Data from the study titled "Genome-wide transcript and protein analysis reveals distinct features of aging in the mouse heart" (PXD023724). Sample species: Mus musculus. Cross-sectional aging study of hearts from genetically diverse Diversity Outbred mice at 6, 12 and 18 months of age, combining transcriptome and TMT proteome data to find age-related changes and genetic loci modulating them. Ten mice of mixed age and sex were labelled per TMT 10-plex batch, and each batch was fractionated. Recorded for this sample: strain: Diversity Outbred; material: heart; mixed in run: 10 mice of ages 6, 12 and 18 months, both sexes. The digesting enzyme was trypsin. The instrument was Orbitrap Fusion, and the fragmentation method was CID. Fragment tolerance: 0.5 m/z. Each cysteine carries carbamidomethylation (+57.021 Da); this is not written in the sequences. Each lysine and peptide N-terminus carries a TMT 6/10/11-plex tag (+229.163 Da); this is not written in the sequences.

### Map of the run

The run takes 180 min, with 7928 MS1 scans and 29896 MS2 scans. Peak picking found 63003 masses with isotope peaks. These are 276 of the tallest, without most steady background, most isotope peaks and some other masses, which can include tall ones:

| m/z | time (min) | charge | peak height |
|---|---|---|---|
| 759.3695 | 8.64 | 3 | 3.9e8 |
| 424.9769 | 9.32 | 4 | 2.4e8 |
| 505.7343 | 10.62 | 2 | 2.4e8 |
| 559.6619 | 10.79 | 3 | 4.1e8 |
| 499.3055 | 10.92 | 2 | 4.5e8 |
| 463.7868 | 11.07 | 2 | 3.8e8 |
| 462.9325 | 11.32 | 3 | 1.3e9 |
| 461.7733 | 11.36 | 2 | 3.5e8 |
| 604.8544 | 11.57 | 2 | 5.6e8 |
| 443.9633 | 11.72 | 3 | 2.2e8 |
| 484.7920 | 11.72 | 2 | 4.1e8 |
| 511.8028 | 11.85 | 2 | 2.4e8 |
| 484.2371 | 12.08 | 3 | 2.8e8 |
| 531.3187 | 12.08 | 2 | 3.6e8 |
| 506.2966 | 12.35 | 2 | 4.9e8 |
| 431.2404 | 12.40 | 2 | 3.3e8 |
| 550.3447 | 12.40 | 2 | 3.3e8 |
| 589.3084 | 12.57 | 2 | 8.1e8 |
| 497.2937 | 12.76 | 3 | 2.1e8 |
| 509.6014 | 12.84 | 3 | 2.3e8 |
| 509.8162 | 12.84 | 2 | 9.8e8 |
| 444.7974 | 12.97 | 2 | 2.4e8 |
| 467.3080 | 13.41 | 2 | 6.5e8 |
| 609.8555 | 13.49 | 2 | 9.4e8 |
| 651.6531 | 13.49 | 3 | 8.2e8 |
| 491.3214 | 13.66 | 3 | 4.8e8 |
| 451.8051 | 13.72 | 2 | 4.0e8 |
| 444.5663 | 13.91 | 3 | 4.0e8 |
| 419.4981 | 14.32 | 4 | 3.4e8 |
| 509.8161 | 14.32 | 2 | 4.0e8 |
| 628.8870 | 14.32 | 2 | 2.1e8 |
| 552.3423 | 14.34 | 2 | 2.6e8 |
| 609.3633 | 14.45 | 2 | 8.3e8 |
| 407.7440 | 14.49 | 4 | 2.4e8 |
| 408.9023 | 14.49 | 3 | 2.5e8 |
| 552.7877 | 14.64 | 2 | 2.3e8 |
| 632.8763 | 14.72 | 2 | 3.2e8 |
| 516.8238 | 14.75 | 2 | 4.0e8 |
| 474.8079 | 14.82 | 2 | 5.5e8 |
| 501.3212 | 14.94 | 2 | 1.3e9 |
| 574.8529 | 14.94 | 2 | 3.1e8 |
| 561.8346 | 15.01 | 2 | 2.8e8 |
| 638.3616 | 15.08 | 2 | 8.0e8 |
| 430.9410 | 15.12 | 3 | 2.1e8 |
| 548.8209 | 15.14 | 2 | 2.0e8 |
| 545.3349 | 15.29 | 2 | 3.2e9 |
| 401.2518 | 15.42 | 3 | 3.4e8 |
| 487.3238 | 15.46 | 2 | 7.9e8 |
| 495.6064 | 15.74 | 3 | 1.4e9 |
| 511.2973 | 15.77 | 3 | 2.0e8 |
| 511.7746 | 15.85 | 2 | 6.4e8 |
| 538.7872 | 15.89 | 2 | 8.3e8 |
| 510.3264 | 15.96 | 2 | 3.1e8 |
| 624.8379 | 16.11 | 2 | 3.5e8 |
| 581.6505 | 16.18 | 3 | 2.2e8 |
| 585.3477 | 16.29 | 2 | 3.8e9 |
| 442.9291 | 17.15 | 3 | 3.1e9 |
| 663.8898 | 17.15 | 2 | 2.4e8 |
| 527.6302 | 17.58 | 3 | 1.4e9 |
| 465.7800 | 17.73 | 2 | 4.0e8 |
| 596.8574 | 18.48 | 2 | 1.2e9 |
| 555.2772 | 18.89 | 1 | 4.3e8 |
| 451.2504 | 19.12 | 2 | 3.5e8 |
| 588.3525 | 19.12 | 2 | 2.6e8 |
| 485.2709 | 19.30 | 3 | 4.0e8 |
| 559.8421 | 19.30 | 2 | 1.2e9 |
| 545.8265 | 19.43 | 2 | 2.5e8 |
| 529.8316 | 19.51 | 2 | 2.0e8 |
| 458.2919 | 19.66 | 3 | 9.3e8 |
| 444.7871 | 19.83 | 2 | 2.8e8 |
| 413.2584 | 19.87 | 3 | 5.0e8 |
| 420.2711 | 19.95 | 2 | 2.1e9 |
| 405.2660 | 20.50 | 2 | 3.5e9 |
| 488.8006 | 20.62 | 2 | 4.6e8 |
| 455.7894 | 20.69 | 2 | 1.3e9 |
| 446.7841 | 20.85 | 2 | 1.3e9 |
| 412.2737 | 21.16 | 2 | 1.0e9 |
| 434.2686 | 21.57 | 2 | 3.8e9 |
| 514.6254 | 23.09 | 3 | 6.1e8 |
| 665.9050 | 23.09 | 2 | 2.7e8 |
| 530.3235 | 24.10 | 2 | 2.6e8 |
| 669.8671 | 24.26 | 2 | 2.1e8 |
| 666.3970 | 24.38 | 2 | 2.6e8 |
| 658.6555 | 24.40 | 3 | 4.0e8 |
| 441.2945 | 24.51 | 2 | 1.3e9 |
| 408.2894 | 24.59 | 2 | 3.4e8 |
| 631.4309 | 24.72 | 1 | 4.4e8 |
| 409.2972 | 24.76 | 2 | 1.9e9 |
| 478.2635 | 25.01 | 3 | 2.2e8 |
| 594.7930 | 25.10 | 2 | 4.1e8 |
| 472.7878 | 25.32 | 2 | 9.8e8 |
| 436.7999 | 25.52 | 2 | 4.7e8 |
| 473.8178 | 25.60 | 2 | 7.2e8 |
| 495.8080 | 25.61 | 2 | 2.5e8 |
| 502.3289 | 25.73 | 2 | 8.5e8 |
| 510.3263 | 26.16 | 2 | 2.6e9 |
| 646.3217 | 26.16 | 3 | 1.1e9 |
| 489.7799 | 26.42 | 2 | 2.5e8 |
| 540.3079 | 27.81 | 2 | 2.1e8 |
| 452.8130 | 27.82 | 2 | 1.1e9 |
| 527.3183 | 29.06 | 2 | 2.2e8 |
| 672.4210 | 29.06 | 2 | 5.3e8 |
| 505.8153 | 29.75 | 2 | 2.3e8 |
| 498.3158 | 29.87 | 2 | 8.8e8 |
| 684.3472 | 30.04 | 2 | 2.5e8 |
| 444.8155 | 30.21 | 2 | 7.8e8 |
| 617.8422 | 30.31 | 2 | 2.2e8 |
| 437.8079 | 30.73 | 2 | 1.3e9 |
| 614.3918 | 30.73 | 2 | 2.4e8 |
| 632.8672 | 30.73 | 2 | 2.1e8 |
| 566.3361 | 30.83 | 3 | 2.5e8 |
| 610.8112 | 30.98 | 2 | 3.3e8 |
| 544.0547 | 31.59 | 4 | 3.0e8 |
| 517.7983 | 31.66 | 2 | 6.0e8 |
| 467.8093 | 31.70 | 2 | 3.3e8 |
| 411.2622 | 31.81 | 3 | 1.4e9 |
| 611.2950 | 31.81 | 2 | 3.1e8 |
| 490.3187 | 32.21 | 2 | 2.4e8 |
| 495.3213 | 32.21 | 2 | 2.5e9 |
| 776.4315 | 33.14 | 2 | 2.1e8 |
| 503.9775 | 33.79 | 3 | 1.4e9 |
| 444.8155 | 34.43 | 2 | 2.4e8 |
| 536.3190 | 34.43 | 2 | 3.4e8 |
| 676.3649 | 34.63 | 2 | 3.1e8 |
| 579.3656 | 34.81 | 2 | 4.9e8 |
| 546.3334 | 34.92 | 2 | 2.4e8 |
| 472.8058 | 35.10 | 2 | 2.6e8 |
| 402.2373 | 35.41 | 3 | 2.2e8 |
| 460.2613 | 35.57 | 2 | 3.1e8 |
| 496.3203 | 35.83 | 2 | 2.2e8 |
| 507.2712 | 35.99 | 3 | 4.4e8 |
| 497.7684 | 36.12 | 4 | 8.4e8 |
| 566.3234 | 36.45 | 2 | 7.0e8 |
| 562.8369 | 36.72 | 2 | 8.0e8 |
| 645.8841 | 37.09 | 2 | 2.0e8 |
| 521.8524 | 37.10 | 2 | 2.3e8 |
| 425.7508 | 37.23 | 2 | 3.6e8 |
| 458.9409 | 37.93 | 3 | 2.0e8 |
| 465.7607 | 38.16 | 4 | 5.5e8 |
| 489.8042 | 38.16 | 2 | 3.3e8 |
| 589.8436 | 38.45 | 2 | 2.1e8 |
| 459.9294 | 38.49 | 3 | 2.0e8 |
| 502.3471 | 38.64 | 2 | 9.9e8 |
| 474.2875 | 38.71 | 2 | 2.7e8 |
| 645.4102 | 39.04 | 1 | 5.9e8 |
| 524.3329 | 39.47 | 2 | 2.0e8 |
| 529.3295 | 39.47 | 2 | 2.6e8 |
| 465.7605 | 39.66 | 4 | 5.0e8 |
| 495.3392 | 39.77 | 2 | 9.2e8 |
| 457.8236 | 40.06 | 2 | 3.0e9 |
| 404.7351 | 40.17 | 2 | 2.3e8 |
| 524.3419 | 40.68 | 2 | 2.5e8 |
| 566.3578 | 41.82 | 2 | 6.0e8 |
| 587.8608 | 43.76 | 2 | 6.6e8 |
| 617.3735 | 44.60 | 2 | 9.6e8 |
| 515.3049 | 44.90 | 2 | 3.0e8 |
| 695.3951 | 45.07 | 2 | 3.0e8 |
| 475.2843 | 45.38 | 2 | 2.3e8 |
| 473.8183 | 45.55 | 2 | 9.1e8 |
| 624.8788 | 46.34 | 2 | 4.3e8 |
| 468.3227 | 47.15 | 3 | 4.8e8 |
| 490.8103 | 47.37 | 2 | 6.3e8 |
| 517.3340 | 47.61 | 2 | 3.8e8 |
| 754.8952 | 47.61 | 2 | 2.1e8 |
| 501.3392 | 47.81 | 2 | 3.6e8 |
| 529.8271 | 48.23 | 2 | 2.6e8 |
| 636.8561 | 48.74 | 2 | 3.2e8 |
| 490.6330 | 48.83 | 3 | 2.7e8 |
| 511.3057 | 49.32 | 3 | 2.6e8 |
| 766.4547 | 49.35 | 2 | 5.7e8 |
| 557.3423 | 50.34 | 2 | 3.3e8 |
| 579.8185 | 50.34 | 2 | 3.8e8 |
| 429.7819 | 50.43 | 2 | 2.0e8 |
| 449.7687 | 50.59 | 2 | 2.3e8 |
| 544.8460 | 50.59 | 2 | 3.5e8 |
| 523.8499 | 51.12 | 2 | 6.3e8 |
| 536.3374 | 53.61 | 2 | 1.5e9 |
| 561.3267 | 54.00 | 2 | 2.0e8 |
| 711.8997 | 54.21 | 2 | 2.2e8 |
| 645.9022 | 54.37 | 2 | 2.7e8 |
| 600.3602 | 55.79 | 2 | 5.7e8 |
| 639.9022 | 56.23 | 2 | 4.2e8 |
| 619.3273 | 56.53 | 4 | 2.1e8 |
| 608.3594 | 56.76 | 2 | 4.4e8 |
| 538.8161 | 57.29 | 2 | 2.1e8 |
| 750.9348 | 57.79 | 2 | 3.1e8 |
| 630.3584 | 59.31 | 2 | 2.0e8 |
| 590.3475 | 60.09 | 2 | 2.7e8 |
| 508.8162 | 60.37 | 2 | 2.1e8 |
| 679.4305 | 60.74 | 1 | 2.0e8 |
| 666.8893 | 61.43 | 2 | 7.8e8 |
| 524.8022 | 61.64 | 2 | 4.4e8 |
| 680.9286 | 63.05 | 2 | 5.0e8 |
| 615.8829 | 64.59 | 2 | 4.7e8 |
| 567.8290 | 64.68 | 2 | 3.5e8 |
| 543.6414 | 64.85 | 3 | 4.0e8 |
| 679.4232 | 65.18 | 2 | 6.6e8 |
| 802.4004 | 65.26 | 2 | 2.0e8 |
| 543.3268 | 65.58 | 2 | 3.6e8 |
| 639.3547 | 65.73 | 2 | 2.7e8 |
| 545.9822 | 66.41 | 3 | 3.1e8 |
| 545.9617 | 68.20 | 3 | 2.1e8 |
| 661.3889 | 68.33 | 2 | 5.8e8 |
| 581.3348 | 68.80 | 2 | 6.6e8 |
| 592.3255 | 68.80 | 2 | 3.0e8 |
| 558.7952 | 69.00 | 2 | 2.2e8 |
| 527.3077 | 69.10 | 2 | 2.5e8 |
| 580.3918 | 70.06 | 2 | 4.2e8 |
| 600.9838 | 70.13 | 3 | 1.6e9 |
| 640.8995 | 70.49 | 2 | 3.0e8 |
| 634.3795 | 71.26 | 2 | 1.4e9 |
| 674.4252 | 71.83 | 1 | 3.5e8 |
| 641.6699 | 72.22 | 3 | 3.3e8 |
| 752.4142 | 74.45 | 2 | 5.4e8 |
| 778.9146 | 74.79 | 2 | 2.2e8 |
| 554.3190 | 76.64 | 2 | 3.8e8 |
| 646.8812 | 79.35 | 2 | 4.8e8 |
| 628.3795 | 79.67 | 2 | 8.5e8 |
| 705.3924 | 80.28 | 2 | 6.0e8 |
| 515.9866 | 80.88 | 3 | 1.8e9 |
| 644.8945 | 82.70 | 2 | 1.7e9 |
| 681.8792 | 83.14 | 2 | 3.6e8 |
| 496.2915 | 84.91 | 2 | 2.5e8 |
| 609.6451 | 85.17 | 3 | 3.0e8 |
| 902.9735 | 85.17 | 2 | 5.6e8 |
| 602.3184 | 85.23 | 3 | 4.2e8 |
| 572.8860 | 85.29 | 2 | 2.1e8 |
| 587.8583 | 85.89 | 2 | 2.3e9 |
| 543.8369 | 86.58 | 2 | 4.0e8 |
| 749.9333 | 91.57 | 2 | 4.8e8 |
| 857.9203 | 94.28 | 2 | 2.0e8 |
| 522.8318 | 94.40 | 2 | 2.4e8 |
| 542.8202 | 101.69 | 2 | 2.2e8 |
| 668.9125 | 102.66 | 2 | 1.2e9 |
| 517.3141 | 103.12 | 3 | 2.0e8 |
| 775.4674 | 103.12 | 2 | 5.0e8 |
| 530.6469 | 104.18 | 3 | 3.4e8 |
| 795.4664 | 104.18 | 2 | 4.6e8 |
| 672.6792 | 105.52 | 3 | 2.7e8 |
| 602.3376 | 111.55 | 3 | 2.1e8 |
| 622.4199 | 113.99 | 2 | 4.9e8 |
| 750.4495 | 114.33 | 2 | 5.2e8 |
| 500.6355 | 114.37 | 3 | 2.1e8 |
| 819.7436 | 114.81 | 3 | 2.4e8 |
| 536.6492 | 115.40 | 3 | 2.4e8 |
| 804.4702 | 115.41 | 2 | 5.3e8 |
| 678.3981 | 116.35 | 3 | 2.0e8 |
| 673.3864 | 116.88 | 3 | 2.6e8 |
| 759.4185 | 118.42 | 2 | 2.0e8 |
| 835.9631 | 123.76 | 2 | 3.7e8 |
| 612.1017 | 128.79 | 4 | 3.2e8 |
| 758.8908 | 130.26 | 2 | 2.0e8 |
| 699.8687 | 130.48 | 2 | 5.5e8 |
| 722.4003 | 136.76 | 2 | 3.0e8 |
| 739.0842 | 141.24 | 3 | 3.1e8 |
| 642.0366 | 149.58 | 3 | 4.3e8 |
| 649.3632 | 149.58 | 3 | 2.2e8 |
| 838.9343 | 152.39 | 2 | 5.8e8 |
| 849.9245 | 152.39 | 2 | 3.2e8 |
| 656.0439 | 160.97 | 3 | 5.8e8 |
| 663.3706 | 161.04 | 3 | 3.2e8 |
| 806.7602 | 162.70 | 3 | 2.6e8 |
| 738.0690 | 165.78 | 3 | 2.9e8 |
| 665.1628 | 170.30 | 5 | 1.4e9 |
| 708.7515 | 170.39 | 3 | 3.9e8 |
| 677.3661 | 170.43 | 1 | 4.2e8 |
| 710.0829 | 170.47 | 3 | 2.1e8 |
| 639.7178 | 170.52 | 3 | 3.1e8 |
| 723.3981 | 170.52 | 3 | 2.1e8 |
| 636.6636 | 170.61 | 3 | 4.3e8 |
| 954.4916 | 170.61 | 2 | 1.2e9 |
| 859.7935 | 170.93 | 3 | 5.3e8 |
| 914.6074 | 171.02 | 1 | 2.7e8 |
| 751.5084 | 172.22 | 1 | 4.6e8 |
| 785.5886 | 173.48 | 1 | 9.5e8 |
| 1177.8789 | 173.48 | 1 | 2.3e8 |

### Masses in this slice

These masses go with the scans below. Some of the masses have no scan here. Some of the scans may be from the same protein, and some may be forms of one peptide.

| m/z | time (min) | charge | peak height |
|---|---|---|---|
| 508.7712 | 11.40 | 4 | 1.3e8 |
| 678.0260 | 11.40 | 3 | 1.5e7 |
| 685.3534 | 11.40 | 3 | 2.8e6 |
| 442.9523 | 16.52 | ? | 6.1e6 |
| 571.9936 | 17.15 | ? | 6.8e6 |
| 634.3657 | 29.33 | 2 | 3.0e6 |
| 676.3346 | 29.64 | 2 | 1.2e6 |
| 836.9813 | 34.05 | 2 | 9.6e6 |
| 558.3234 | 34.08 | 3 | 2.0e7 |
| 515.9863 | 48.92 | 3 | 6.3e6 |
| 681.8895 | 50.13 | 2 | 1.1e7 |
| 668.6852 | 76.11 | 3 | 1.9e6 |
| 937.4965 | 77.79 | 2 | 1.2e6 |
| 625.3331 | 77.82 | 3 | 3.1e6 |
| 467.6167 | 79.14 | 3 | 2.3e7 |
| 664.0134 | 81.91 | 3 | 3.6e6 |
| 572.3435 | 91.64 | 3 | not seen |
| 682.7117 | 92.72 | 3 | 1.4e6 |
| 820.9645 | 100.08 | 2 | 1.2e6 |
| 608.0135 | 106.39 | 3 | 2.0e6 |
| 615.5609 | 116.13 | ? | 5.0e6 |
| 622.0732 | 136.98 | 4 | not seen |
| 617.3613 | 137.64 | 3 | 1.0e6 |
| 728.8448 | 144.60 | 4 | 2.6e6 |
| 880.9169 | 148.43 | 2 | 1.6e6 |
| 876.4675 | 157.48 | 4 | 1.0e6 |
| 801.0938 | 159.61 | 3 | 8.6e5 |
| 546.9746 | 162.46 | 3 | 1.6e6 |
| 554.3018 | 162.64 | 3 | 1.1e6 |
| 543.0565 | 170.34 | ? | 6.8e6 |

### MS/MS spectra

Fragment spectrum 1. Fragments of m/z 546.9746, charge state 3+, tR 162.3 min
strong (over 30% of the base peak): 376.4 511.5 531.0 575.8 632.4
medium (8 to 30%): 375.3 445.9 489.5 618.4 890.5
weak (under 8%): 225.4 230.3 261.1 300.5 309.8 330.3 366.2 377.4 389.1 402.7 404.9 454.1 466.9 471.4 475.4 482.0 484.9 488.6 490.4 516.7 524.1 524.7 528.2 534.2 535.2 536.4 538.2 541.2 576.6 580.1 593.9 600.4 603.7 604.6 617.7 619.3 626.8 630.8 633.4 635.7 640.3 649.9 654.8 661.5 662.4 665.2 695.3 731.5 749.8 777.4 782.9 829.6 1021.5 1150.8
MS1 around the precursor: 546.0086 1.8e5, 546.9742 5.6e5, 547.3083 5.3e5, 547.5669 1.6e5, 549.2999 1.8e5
Assignment: DGFIDLMELK (secure, 99%)
Labelled peaks:
376.4: y1
618.4: y3
309.8: y3²⁺
375.3: y4²⁺
662.4: b4
777.4: b5
890.5: b6
445.9: b6²⁺
1021.5: b7
511.5: b7²⁺
1150.8: b8
575.8: b8²⁺
632.4: b9²⁺
600.4: y3-H2O
489.5: y2 or y6²⁺
541.2: precursor-H2O³⁺
377.4: y1 iso1
619.3: y3 iso1

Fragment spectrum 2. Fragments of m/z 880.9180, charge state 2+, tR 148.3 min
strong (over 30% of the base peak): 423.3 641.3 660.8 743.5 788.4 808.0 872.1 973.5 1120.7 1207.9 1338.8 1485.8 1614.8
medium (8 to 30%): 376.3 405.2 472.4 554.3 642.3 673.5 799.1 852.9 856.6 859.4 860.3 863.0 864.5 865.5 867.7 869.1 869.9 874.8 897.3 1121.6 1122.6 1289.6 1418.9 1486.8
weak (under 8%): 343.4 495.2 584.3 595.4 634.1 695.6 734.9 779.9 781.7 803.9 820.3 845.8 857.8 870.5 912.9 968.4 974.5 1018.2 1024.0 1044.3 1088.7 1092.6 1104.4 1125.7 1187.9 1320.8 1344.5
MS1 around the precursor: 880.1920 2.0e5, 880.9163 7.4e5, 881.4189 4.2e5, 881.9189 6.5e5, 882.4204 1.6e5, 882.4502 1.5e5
Assignment: IEGGSSNVFSMFEQ (secure, 99%)
Labelled peaks:
423.3: y3
554.3: y4
641.3: y5
788.4: y6
1088.7: y9
1289.6: y12
1418.9: y13
343.4: b1
472.4: b2
673.5: b5
973.5: b8
1120.7: b9
1207.9: b10
1338.8: b11
1485.8: b12
1614.8: b13
405.2: y3-H2O
870.5: y7-NH3
856.6: b7-H2O
1320.8: b11-H2O
872.1: precursor-H2O²⁺
642.3: y5 iso1
857.8: b7-H2O iso1
974.5: b8 iso1
1121.6: b9 iso1
1486.8: b12 iso1

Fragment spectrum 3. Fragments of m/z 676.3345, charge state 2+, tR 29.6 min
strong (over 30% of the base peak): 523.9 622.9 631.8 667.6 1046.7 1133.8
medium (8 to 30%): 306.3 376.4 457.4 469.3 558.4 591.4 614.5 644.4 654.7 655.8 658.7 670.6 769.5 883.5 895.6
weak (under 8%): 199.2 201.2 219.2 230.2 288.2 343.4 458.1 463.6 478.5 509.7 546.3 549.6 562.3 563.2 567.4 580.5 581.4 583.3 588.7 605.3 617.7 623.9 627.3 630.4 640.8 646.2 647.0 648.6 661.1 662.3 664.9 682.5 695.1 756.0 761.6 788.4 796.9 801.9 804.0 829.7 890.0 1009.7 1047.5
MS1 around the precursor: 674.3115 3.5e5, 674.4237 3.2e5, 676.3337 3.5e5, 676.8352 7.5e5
Assignment: LNPQSNYSEA (secure, 99%)
Labelled peaks:
219.2: y2
306.3: y3
469.3: y4
583.3: y5
670.6: y6
895.6: y8
343.4: b1
457.4: b2
682.5: b4
769.5: b5
883.5: b6
1046.7: b7
1133.8: b8
201.2: y2-H2O
288.2: y3-H2O
654.7: a4
667.6: precursor-H2O²⁺
1047.5: b7 iso1

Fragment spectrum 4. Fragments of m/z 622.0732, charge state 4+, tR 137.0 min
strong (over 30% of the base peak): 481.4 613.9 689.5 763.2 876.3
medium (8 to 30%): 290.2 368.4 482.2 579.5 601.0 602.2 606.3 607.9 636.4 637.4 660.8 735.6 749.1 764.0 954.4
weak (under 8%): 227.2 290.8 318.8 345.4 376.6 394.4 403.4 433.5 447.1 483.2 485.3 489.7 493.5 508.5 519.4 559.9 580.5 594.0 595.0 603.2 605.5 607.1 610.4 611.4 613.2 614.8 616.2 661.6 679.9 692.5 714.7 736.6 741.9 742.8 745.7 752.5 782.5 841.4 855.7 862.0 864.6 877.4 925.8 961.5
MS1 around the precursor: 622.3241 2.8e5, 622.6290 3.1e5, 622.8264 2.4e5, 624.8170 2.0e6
Assignment: YDRLEIWDGFPEVGPHIGR (secure, 99%)
Labelled peaks:
345.4: y3
579.5: y5
290.2: y5²⁺
636.4: y6
735.6: y7
368.4: y7²⁺
864.6: y8
961.5: y9
481.4: y9²⁺
689.5: b9²⁺
763.2: b10²⁺
876.3: b12²⁺
954.4: b14²⁺
580.5: y5 iso1
637.4: y6 iso1

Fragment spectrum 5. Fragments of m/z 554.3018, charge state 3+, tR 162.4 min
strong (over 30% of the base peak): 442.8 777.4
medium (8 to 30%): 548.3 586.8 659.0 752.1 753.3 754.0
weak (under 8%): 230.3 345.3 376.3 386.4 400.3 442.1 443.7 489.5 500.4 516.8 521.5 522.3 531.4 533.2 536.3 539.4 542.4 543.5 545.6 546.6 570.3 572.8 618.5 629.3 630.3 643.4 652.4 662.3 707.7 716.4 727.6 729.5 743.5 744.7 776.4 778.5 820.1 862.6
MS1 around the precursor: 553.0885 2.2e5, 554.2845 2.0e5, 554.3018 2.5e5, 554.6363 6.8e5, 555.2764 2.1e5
Against scan 1, the neutral mass is about 21.98 Da heavier. The peaks in common include that scan's b5 and y1. Moved by the same mass, divided by the ion's charge: scan 1's b8²⁺ to 586.8, b9²⁺ to 643.4.
Assignment: DGFIDLMELK and a sodium ion in place of a proton (+21.982 Da), position not fixed by the fragments (probable, 90%)
Labelled peaks:
376.3: y1
489.5: y2
442.8: y5²⁺
659.0: y9²⁺
345.3: b1
777.4: b5
586.8: b8²⁺
643.4: b9²⁺
753.3: y4-H2O
778.5: b5 iso1

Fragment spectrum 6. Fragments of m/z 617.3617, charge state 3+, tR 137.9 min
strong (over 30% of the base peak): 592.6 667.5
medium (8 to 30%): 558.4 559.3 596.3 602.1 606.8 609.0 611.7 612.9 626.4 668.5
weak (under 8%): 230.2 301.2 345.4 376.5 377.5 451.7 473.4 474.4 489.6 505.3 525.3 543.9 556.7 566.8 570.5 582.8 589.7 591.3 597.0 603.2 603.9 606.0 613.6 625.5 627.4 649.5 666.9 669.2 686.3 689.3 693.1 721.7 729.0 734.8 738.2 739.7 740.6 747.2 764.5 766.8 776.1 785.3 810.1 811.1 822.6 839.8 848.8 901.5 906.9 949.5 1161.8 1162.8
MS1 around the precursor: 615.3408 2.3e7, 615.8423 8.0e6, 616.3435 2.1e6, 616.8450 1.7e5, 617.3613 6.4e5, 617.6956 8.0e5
Assignment: no peptide assigned

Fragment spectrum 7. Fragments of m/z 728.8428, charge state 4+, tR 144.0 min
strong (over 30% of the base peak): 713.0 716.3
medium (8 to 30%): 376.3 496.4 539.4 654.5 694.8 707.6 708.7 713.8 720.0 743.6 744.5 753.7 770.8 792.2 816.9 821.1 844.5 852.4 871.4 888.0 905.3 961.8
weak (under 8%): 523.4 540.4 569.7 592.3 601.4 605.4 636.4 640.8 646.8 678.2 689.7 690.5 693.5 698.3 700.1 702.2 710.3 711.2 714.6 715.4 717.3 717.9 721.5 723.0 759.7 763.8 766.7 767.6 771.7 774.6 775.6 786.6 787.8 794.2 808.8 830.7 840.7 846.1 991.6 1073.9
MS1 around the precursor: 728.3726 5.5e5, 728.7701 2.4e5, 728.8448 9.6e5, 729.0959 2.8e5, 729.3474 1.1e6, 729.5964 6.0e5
Assignment: EEIDQM[+15.9949]FAAFPPDVTGNLDYK, carrying a calcium ion in place of two protons (+37.947 Da) at an undetermined site (probable, 90%)
Labelled peaks:
376.3: y1
539.4: y2
654.5: y3
694.8: y10²⁺
743.6: y11²⁺
816.9: y12²⁺
852.4: y13²⁺
961.8: y15²⁺
601.4: b3
716.3: b4
844.5: b5
991.6: b6
496.4: b6²⁺
636.4: y3-H2O
888.0: y14²⁺ or b13²⁺
540.4: y2 iso1
717.3: b4 iso1

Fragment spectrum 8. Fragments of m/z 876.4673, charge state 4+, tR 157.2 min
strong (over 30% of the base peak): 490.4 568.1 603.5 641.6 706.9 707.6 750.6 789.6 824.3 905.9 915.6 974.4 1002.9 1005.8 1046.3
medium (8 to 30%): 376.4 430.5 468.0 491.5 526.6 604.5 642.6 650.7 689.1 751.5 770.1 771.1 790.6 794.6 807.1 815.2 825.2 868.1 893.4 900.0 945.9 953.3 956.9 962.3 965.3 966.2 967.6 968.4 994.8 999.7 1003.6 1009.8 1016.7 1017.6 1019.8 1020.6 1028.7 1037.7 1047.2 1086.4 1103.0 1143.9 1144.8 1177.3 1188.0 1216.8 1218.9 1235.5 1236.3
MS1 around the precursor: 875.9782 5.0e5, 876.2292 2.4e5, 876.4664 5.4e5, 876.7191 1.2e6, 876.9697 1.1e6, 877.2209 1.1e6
Assignment: TVPPAVTGVTFLSGGQSEEEASINLN[+0.9840]AINK (favoured, 70%); alternatively TVPPAVTGVTFLSGGQSEEEASIN[+0.9840]LNAINK (outside chance, 10%); alternatively TVPPAVTGVTFLSGGQSEEEASINLNAIN[+0.9840]K (outside chance, 5%)
Too few site-determining ions to place the modification firmly.
Labelled peaks, taking the likeliest candidate:
376.4: y1
490.4: y2
603.5: y3
789.6: y5
1016.7: y7
1216.8: y9
945.9: y15²⁺
974.4: y16²⁺
1002.9: y17²⁺
1046.3: y18²⁺
1103.0: y19²⁺
430.5: b2
794.6: b6
1188.0: b22²⁺
999.7: y7-NH3
491.5: y2 iso1
604.5: y3 iso1
790.6: y5 iso1
1017.6: y7 iso1

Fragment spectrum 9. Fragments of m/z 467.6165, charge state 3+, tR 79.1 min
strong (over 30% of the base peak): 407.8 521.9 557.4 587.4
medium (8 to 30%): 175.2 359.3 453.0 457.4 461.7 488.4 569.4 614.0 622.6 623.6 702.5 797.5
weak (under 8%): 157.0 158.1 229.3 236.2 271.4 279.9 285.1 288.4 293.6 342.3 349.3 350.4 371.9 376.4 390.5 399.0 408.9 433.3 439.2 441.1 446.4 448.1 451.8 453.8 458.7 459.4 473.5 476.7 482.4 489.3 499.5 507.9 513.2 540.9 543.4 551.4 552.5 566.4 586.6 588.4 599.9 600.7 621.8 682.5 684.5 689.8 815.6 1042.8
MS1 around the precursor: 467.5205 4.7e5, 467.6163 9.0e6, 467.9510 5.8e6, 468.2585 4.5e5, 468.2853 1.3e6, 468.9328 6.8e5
Assignment: RLSLDVEALR (secure, 99%)
Labelled peaks:
175.2: y1
359.3: y3
488.4: y4
587.4: y5
702.5: y6
815.6: y7
407.8: b5²⁺
457.4: b6²⁺
521.9: b7²⁺
557.4: b8²⁺
614.0: b9²⁺
342.3: y3-NH3
684.5: y6-H2O
682.5: b4-NH3
399.0: b5-H2O²⁺
569.4: b3-NH3 or y5-H2O
797.5: y7-H2O or b5-NH3
461.7: precursor-H2O³⁺
489.3: y4 iso1
588.4: y5 iso1

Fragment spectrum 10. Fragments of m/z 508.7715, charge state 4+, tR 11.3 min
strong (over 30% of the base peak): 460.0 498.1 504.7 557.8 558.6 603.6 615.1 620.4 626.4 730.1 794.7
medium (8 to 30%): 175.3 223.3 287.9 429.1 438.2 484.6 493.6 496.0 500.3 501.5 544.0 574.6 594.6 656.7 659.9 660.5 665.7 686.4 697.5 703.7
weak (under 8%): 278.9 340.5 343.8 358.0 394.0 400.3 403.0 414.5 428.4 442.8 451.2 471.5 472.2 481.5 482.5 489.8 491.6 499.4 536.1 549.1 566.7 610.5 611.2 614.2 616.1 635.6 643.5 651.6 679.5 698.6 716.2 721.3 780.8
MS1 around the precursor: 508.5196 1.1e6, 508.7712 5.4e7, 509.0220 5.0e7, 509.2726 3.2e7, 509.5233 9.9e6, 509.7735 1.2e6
Assignment: RLQSIGTENTEENRR (secure, 99%)
Labelled peaks:
175.3: y1
223.3: y3²⁺
287.9: y4²⁺
460.0: y7²⁺
603.6: y10²⁺
659.9: y11²⁺
703.7: y12²⁺
493.6: b7²⁺
557.8: b8²⁺
615.1: b9²⁺
665.7: b10²⁺
730.1: b11²⁺
794.7: b12²⁺
620.4: b14³⁺
697.5: b4-NH3
686.4: y5-NH3 or a4
698.6: b4-NH3 iso1

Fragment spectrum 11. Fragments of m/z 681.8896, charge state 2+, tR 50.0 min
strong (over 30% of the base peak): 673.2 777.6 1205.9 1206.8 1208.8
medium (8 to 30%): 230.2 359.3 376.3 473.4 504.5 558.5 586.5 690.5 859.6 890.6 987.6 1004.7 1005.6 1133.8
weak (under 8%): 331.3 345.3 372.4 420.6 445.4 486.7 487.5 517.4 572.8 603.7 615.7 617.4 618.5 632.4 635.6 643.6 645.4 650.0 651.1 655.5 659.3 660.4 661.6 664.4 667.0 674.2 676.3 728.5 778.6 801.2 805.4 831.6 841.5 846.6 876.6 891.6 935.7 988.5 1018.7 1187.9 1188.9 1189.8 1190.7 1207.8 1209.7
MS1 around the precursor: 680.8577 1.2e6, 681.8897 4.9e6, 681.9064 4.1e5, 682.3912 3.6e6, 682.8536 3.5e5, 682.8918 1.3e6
Assignment: ENLSWQK (secure, 99%)
Labelled peaks:
376.3: y1
504.5: y2
690.5: y3
777.6: y4
890.6: y5
1004.7: y6
359.3: b1
473.4: b2
586.5: b3
859.6: b5
987.6: b6
487.5: y2-NH3
655.5: b4-H2O
841.5: b5-H2O
331.3: a1
445.4: a2
558.5: a3
831.6: a5
673.2: precursor-H2O²⁺
778.6: y4 iso1
891.6: y5 iso1
988.5: b6 iso1
1005.6: y6 iso1

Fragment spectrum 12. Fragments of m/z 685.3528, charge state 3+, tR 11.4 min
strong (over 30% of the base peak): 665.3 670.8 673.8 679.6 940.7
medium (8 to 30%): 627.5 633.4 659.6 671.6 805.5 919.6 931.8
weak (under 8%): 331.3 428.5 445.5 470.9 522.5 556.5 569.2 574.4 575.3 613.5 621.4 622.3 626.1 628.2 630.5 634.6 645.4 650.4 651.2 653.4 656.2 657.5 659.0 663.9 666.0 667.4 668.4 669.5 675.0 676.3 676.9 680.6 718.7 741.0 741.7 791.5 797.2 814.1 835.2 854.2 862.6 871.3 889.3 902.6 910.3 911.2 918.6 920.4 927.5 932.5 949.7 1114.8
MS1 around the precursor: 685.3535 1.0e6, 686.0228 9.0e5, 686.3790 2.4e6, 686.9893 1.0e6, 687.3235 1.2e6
Assignment: no reliable match

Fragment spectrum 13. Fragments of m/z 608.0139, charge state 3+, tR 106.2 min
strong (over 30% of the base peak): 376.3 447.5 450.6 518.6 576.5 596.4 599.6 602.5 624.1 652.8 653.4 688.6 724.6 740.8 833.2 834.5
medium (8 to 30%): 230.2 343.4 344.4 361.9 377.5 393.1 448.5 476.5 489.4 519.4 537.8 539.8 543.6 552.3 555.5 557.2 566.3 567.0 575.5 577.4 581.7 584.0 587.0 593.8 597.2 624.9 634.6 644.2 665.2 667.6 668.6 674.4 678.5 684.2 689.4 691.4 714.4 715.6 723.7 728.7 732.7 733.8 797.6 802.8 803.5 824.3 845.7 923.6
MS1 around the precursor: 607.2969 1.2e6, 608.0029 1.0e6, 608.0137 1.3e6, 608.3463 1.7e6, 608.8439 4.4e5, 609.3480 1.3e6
Assignment: LLVPAAEGEDSLK with a sodium ion in place of a proton (+21.982 Da) (unlocalised) (probable, 90%)
Labelled peaks:
376.3: y1
489.4: y2
576.5: y3
691.4: y4
450.6: y6²⁺
684.2: y11²⁺
740.8: y12²⁺
343.4: b1
555.5: b3
652.8: b4
723.7: b5
923.6: b7
566.3: b9²⁺
624.1: b10²⁺
667.6: b11²⁺
634.6: y10²⁺ or b4-H2O
602.5: precursor-H2O³⁺
377.5: y1 iso1
577.4: y3 iso1

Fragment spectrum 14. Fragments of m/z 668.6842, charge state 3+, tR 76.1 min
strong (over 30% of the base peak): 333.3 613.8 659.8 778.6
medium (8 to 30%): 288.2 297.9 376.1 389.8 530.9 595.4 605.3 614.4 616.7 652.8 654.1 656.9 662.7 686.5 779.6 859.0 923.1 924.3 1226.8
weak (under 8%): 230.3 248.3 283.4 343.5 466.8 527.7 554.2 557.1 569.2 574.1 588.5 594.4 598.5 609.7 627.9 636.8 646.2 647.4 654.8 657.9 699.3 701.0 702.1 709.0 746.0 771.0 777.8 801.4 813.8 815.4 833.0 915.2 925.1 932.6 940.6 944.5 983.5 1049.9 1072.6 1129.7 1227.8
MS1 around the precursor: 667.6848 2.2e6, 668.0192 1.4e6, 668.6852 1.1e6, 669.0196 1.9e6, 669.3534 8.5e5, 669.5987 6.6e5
Assignment: HQVALPGQEEPWDIR (secure, 99%)
Labelled peaks:
288.2: y2
686.5: y5
815.4: y6
944.5: y7
1072.6: y8
1129.7: y9
1226.8: y10
613.8: y10²⁺
248.3: b2²⁺
594.4: b3
297.9: b3²⁺
333.3: b4²⁺
778.6: b5
389.8: b5²⁺
932.6: b7
466.8: b7²⁺
530.9: b8²⁺
595.4: b9²⁺
659.8: b10²⁺
801.4: b12²⁺
859.0: b13²⁺
662.7: precursor-H2O³⁺
779.6: b5 iso1
1227.8: y10 iso1

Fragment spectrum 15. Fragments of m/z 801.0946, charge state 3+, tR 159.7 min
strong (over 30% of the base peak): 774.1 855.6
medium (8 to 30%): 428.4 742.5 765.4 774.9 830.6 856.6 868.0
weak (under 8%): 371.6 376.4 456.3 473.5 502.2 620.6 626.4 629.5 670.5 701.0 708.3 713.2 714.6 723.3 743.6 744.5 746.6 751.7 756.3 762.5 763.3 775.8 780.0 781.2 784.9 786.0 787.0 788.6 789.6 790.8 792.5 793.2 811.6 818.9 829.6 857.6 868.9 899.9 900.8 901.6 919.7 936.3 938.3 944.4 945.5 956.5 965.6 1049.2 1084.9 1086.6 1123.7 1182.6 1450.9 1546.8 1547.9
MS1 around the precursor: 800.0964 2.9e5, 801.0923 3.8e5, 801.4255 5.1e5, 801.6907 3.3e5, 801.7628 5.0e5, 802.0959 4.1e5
Assignment: no confident match

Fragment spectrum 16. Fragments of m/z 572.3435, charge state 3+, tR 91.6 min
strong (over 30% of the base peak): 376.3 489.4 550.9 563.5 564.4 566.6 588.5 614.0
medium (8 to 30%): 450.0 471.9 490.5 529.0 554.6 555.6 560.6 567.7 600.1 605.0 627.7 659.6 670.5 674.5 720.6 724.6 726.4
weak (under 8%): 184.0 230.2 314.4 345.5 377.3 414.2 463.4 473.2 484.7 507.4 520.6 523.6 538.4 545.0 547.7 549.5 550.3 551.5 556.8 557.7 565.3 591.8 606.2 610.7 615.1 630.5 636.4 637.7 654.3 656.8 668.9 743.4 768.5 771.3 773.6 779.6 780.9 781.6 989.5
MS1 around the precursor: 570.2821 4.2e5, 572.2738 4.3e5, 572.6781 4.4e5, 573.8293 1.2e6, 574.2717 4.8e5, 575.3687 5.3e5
Assignment: IFHVTDNAVIK (secure, 99%)
Labelled peaks:
376.3: y1
489.4: y2
588.5: y3
659.6: y4
773.6: y5
545.0: y8²⁺
471.9: b6²⁺
529.0: b7²⁺
564.4: b8²⁺
670.5: b10²⁺
555.6: b8-H2O²⁺
566.6: precursor-H2O³⁺
377.3: y1 iso1

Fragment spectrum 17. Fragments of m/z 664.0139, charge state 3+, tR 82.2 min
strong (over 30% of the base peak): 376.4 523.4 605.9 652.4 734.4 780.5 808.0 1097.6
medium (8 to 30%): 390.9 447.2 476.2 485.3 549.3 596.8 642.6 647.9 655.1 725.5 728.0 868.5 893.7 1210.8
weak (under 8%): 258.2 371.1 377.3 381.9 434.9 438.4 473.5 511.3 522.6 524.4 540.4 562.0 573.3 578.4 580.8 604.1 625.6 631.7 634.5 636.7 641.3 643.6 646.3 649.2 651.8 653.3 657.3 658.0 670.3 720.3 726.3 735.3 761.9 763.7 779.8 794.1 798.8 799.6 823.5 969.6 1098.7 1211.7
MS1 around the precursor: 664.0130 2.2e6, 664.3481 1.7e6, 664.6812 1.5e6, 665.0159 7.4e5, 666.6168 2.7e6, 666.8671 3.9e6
Assignment: SM[+15.9949]FEQTQIQEFK (secure, 99%)
Labelled peaks:
376.4: y1
523.4: y2
652.4: y3
780.5: y4
390.9: y4²⁺
893.7: y5
511.3: y6²⁺
562.0: y7²⁺
868.5: b5
969.6: b6
485.3: b6²⁺
1097.6: b7
549.3: b7²⁺
1210.8: b8
605.9: b8²⁺
734.4: b10²⁺
808.0: b11²⁺
634.5: y3-H2O
476.2: b6-H2O²⁺
596.8: b8-H2O²⁺
725.5: b10-H2O²⁺
377.3: y1 iso1
524.4: y2 iso1
653.3: y3 iso1
1098.7: b7 iso1
1211.7: b8 iso1

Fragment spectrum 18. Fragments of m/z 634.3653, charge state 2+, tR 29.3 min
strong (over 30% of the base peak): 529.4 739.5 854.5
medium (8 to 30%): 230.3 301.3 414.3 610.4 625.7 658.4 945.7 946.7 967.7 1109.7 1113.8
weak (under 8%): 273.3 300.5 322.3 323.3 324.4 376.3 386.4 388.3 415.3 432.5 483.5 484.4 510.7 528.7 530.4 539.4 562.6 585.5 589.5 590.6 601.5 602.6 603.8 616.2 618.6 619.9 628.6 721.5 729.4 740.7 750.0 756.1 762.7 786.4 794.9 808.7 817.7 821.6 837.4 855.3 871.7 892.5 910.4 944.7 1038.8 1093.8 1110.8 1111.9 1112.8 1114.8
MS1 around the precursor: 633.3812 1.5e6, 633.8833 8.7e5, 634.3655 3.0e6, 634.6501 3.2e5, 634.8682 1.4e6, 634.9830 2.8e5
Assignment: AIN[+0.9840]EAYK (secure, 99%)
Labelled peaks:
376.3: y1
539.4: y2
610.4: y3
739.5: y4
854.5: y5
967.7: y6
301.3: b1
414.3: b2
529.4: b3
658.4: b4
729.4: b5
892.5: b6
721.5: y4-H2O
837.4: y5-NH3
273.3: a1
386.4: a2
625.7: precursor-H2O²⁺
415.3: b2 iso1
530.4: b3 iso1
740.7: y4 iso1
855.3: y5 iso1

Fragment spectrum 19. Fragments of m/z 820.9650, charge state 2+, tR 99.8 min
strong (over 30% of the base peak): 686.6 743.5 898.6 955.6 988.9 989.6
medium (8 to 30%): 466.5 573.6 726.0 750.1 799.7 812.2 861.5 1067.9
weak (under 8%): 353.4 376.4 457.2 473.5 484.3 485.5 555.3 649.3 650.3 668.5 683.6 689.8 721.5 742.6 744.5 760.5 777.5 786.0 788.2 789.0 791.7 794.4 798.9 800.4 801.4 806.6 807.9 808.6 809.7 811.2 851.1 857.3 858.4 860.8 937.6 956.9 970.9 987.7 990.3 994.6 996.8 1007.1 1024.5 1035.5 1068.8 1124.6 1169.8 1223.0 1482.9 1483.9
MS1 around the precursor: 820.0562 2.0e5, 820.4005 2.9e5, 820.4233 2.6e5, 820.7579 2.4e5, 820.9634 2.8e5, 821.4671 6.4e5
Assignment: no reliable match

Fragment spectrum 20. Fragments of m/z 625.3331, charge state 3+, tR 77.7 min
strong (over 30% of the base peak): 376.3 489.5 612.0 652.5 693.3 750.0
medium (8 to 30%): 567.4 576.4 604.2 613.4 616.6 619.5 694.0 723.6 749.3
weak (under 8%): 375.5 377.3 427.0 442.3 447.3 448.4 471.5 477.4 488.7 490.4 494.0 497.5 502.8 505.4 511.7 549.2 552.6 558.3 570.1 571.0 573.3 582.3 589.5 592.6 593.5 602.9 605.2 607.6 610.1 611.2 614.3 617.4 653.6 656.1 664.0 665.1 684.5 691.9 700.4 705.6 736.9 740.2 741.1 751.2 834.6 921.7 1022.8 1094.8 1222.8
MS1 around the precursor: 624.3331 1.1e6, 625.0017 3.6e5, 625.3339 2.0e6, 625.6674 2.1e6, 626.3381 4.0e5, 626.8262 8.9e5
Assignment: FEEAQSTEAYLK (secure, 99%)
Labelled peaks:
376.3: y1
489.5: y2
652.5: y3
723.6: y4
477.4: y6²⁺
749.3: y11²⁺
612.0: b9²⁺
693.3: b10²⁺
471.5: y2-H2O
567.4: b8-H2O²⁺
619.5: precursor-H2O³⁺
490.4: y2 iso1
653.6: y3 iso1

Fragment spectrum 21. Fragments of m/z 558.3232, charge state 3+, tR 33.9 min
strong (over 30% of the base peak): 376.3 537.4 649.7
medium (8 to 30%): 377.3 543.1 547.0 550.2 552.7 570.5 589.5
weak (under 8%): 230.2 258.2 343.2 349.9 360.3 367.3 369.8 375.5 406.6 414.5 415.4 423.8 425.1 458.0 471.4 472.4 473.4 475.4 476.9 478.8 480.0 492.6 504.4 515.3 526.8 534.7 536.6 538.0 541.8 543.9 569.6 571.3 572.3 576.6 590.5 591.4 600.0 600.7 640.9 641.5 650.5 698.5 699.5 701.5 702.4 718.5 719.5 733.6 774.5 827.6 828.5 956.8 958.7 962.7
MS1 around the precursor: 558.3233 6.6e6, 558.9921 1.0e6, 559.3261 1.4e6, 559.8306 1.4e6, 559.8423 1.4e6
Assignment: QLVQEQENVK (secure, 99%)
Labelled peaks:
376.3: y1
475.4: y2
589.5: y3
718.5: y4
423.8: y5²⁺
471.4: b2
570.5: b3
698.5: b4
827.6: b5
414.5: b5²⁺
543.1: b7²⁺
600.0: b8²⁺
649.7: b9²⁺
701.5: y4-NH3
377.3: y1 iso1
590.5: y3 iso1
702.4: y4-NH3 iso1

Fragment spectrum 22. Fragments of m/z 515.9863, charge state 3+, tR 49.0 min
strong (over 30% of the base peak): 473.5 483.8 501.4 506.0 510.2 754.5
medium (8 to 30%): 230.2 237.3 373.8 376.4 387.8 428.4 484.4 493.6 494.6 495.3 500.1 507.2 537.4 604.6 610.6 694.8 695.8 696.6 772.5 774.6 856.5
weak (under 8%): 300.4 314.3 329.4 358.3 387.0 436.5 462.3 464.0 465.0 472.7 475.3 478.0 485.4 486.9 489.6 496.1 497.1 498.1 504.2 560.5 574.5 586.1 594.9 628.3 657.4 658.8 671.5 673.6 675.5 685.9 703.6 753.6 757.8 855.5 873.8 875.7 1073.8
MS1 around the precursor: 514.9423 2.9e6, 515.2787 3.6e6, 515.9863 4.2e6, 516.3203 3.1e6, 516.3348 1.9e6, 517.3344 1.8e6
Assignment: RQIFPTTPK (secure, 99%)
Labelled peaks:
376.4: y1
473.5: y2
237.3: y2²⁺
574.5: y3
675.5: y4
772.5: y5
387.0: y5²⁺
774.6: b4
387.8: b4²⁺
436.5: b5²⁺
486.9: b6²⁺
1073.8: b7
537.4: b7²⁺
586.1: b8²⁺
610.6: b3-NH3
510.2: precursor-H2O³⁺

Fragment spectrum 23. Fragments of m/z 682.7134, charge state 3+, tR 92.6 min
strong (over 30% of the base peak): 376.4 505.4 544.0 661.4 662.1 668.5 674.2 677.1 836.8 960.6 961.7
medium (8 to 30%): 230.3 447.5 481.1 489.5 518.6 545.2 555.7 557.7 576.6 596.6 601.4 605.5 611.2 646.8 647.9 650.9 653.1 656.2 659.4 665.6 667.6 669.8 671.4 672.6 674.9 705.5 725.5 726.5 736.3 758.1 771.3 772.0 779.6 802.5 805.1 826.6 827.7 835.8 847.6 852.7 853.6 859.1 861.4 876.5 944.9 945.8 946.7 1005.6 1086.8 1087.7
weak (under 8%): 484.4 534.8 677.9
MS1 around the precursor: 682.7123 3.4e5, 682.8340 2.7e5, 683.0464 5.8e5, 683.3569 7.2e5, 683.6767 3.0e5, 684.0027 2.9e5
Assignment: IIVYNQPYTGYEK (secure, 99%)
Labelled peaks:
376.4: y1
505.4: y2
668.5: y3
725.5: y4
826.6: y5
544.0: y7²⁺
852.7: y12²⁺
960.6: b6
481.1: b6²⁺
661.4: b9²⁺
534.8: y7-H2O²⁺
677.1: precursor-H2O³⁺
827.7: y5 iso1
961.7: b6 iso1

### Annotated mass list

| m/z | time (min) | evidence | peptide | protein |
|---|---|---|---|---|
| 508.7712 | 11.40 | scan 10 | RLQSIGTENTEENRR | Aldoa |
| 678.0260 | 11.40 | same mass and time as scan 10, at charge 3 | RLQSIGTENTEENRR | Aldoa |
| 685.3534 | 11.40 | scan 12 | not assigned | - |
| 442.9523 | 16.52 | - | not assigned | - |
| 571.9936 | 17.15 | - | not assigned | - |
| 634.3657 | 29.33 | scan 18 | AIN[+0.9840]EAYK | Anxa6 |
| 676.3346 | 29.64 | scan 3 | LNPQSNYSEA | Nrp1 |
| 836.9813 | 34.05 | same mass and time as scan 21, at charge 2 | QLVQEQENVK | Dsp |
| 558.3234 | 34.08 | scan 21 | QLVQEQENVK | Dsp |
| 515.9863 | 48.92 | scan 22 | RQIFPTTPK | Cmya5 |
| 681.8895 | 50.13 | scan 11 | ENLSWQK | Dsp |
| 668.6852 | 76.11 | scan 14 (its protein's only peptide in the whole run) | HQVALPGQEEPWDIR | Urm1 (rests on one peptide) |
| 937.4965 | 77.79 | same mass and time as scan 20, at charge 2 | FEEAQSTEAYLK | Dsp |
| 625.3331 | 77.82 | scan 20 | FEEAQSTEAYLK | Dsp |
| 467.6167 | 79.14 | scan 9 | RLSLDVEALR | Dsp |
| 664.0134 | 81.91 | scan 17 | SM[+15.9949]FEQTQIQEFK | Myl2 |
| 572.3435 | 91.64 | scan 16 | IFHVTDNAVIK | Mrpl3 |
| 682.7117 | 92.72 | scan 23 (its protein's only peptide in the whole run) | IIVYNQPYTGYEK | Cpq (rests on one peptide) |
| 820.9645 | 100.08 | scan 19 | not assigned | - |
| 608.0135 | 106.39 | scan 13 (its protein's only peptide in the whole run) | LLVPAAEGEDSLK, carrying a sodium ion in place of a proton (+21.982 Da) at an undetermined site | Qki (rests on one peptide) |
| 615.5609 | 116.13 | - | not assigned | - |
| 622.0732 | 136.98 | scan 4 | YDRLEIWDGFPEVGPHIGR | Nrp1 |
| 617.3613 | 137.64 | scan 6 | not assigned | - |
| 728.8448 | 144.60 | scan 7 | EEIDQM[+15.9949]FAAFPPDVTGNLDYK and a calcium ion in place of two protons (+37.947 Da), position not fixed by the fragments | Myl2 |
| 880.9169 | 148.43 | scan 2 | IEGGSSNVFSMFEQ | Myl2 |
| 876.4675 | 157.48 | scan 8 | TVPPAVTGVTFLSGGQSEEEASINLN[+0.9840]AINK (site uncertain) | Aldoa |
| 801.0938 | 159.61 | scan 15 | not assigned | - |
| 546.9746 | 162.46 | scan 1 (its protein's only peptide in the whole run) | DGFIDLMELK | Efhd1 (or a close relative) (rests on one peptide) |
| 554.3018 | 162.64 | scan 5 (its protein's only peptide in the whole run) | DGFIDLMELK, carrying a sodium ion in place of a proton (+21.982 Da) at an undetermined site | Efhd1 (or a close relative) (rests on one peptide) |
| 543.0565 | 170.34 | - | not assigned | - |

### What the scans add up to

- Scans 2, 7 and 17: 3 peptides of Myosin regulatory light chain 2, ventricular/cardiac muscle isoform (Myl2, P51667). These scans cover residues 10-30 and 133-153 of its 166 residues.
- Scans 3 and 4: 2 peptides of Neuropilin-1 (Nrp1, P97333). These scans cover residues 208-226 and 914-923 of its 923 residues.
- Scans 8 and 10: 2 peptides of Fructose-bisphosphate aldolase A (Aldoa, P05064). These scans cover residues 43-57 and 260-289 of its 364 residues.
- Scans 9, 11, 20 and 21: 4 peptides of Desmoplakin (Dsp, E9Q557). These scans cover residues 394-405, 1163-1169, 1668-1677 and 1679-1688 of its 2883 residues.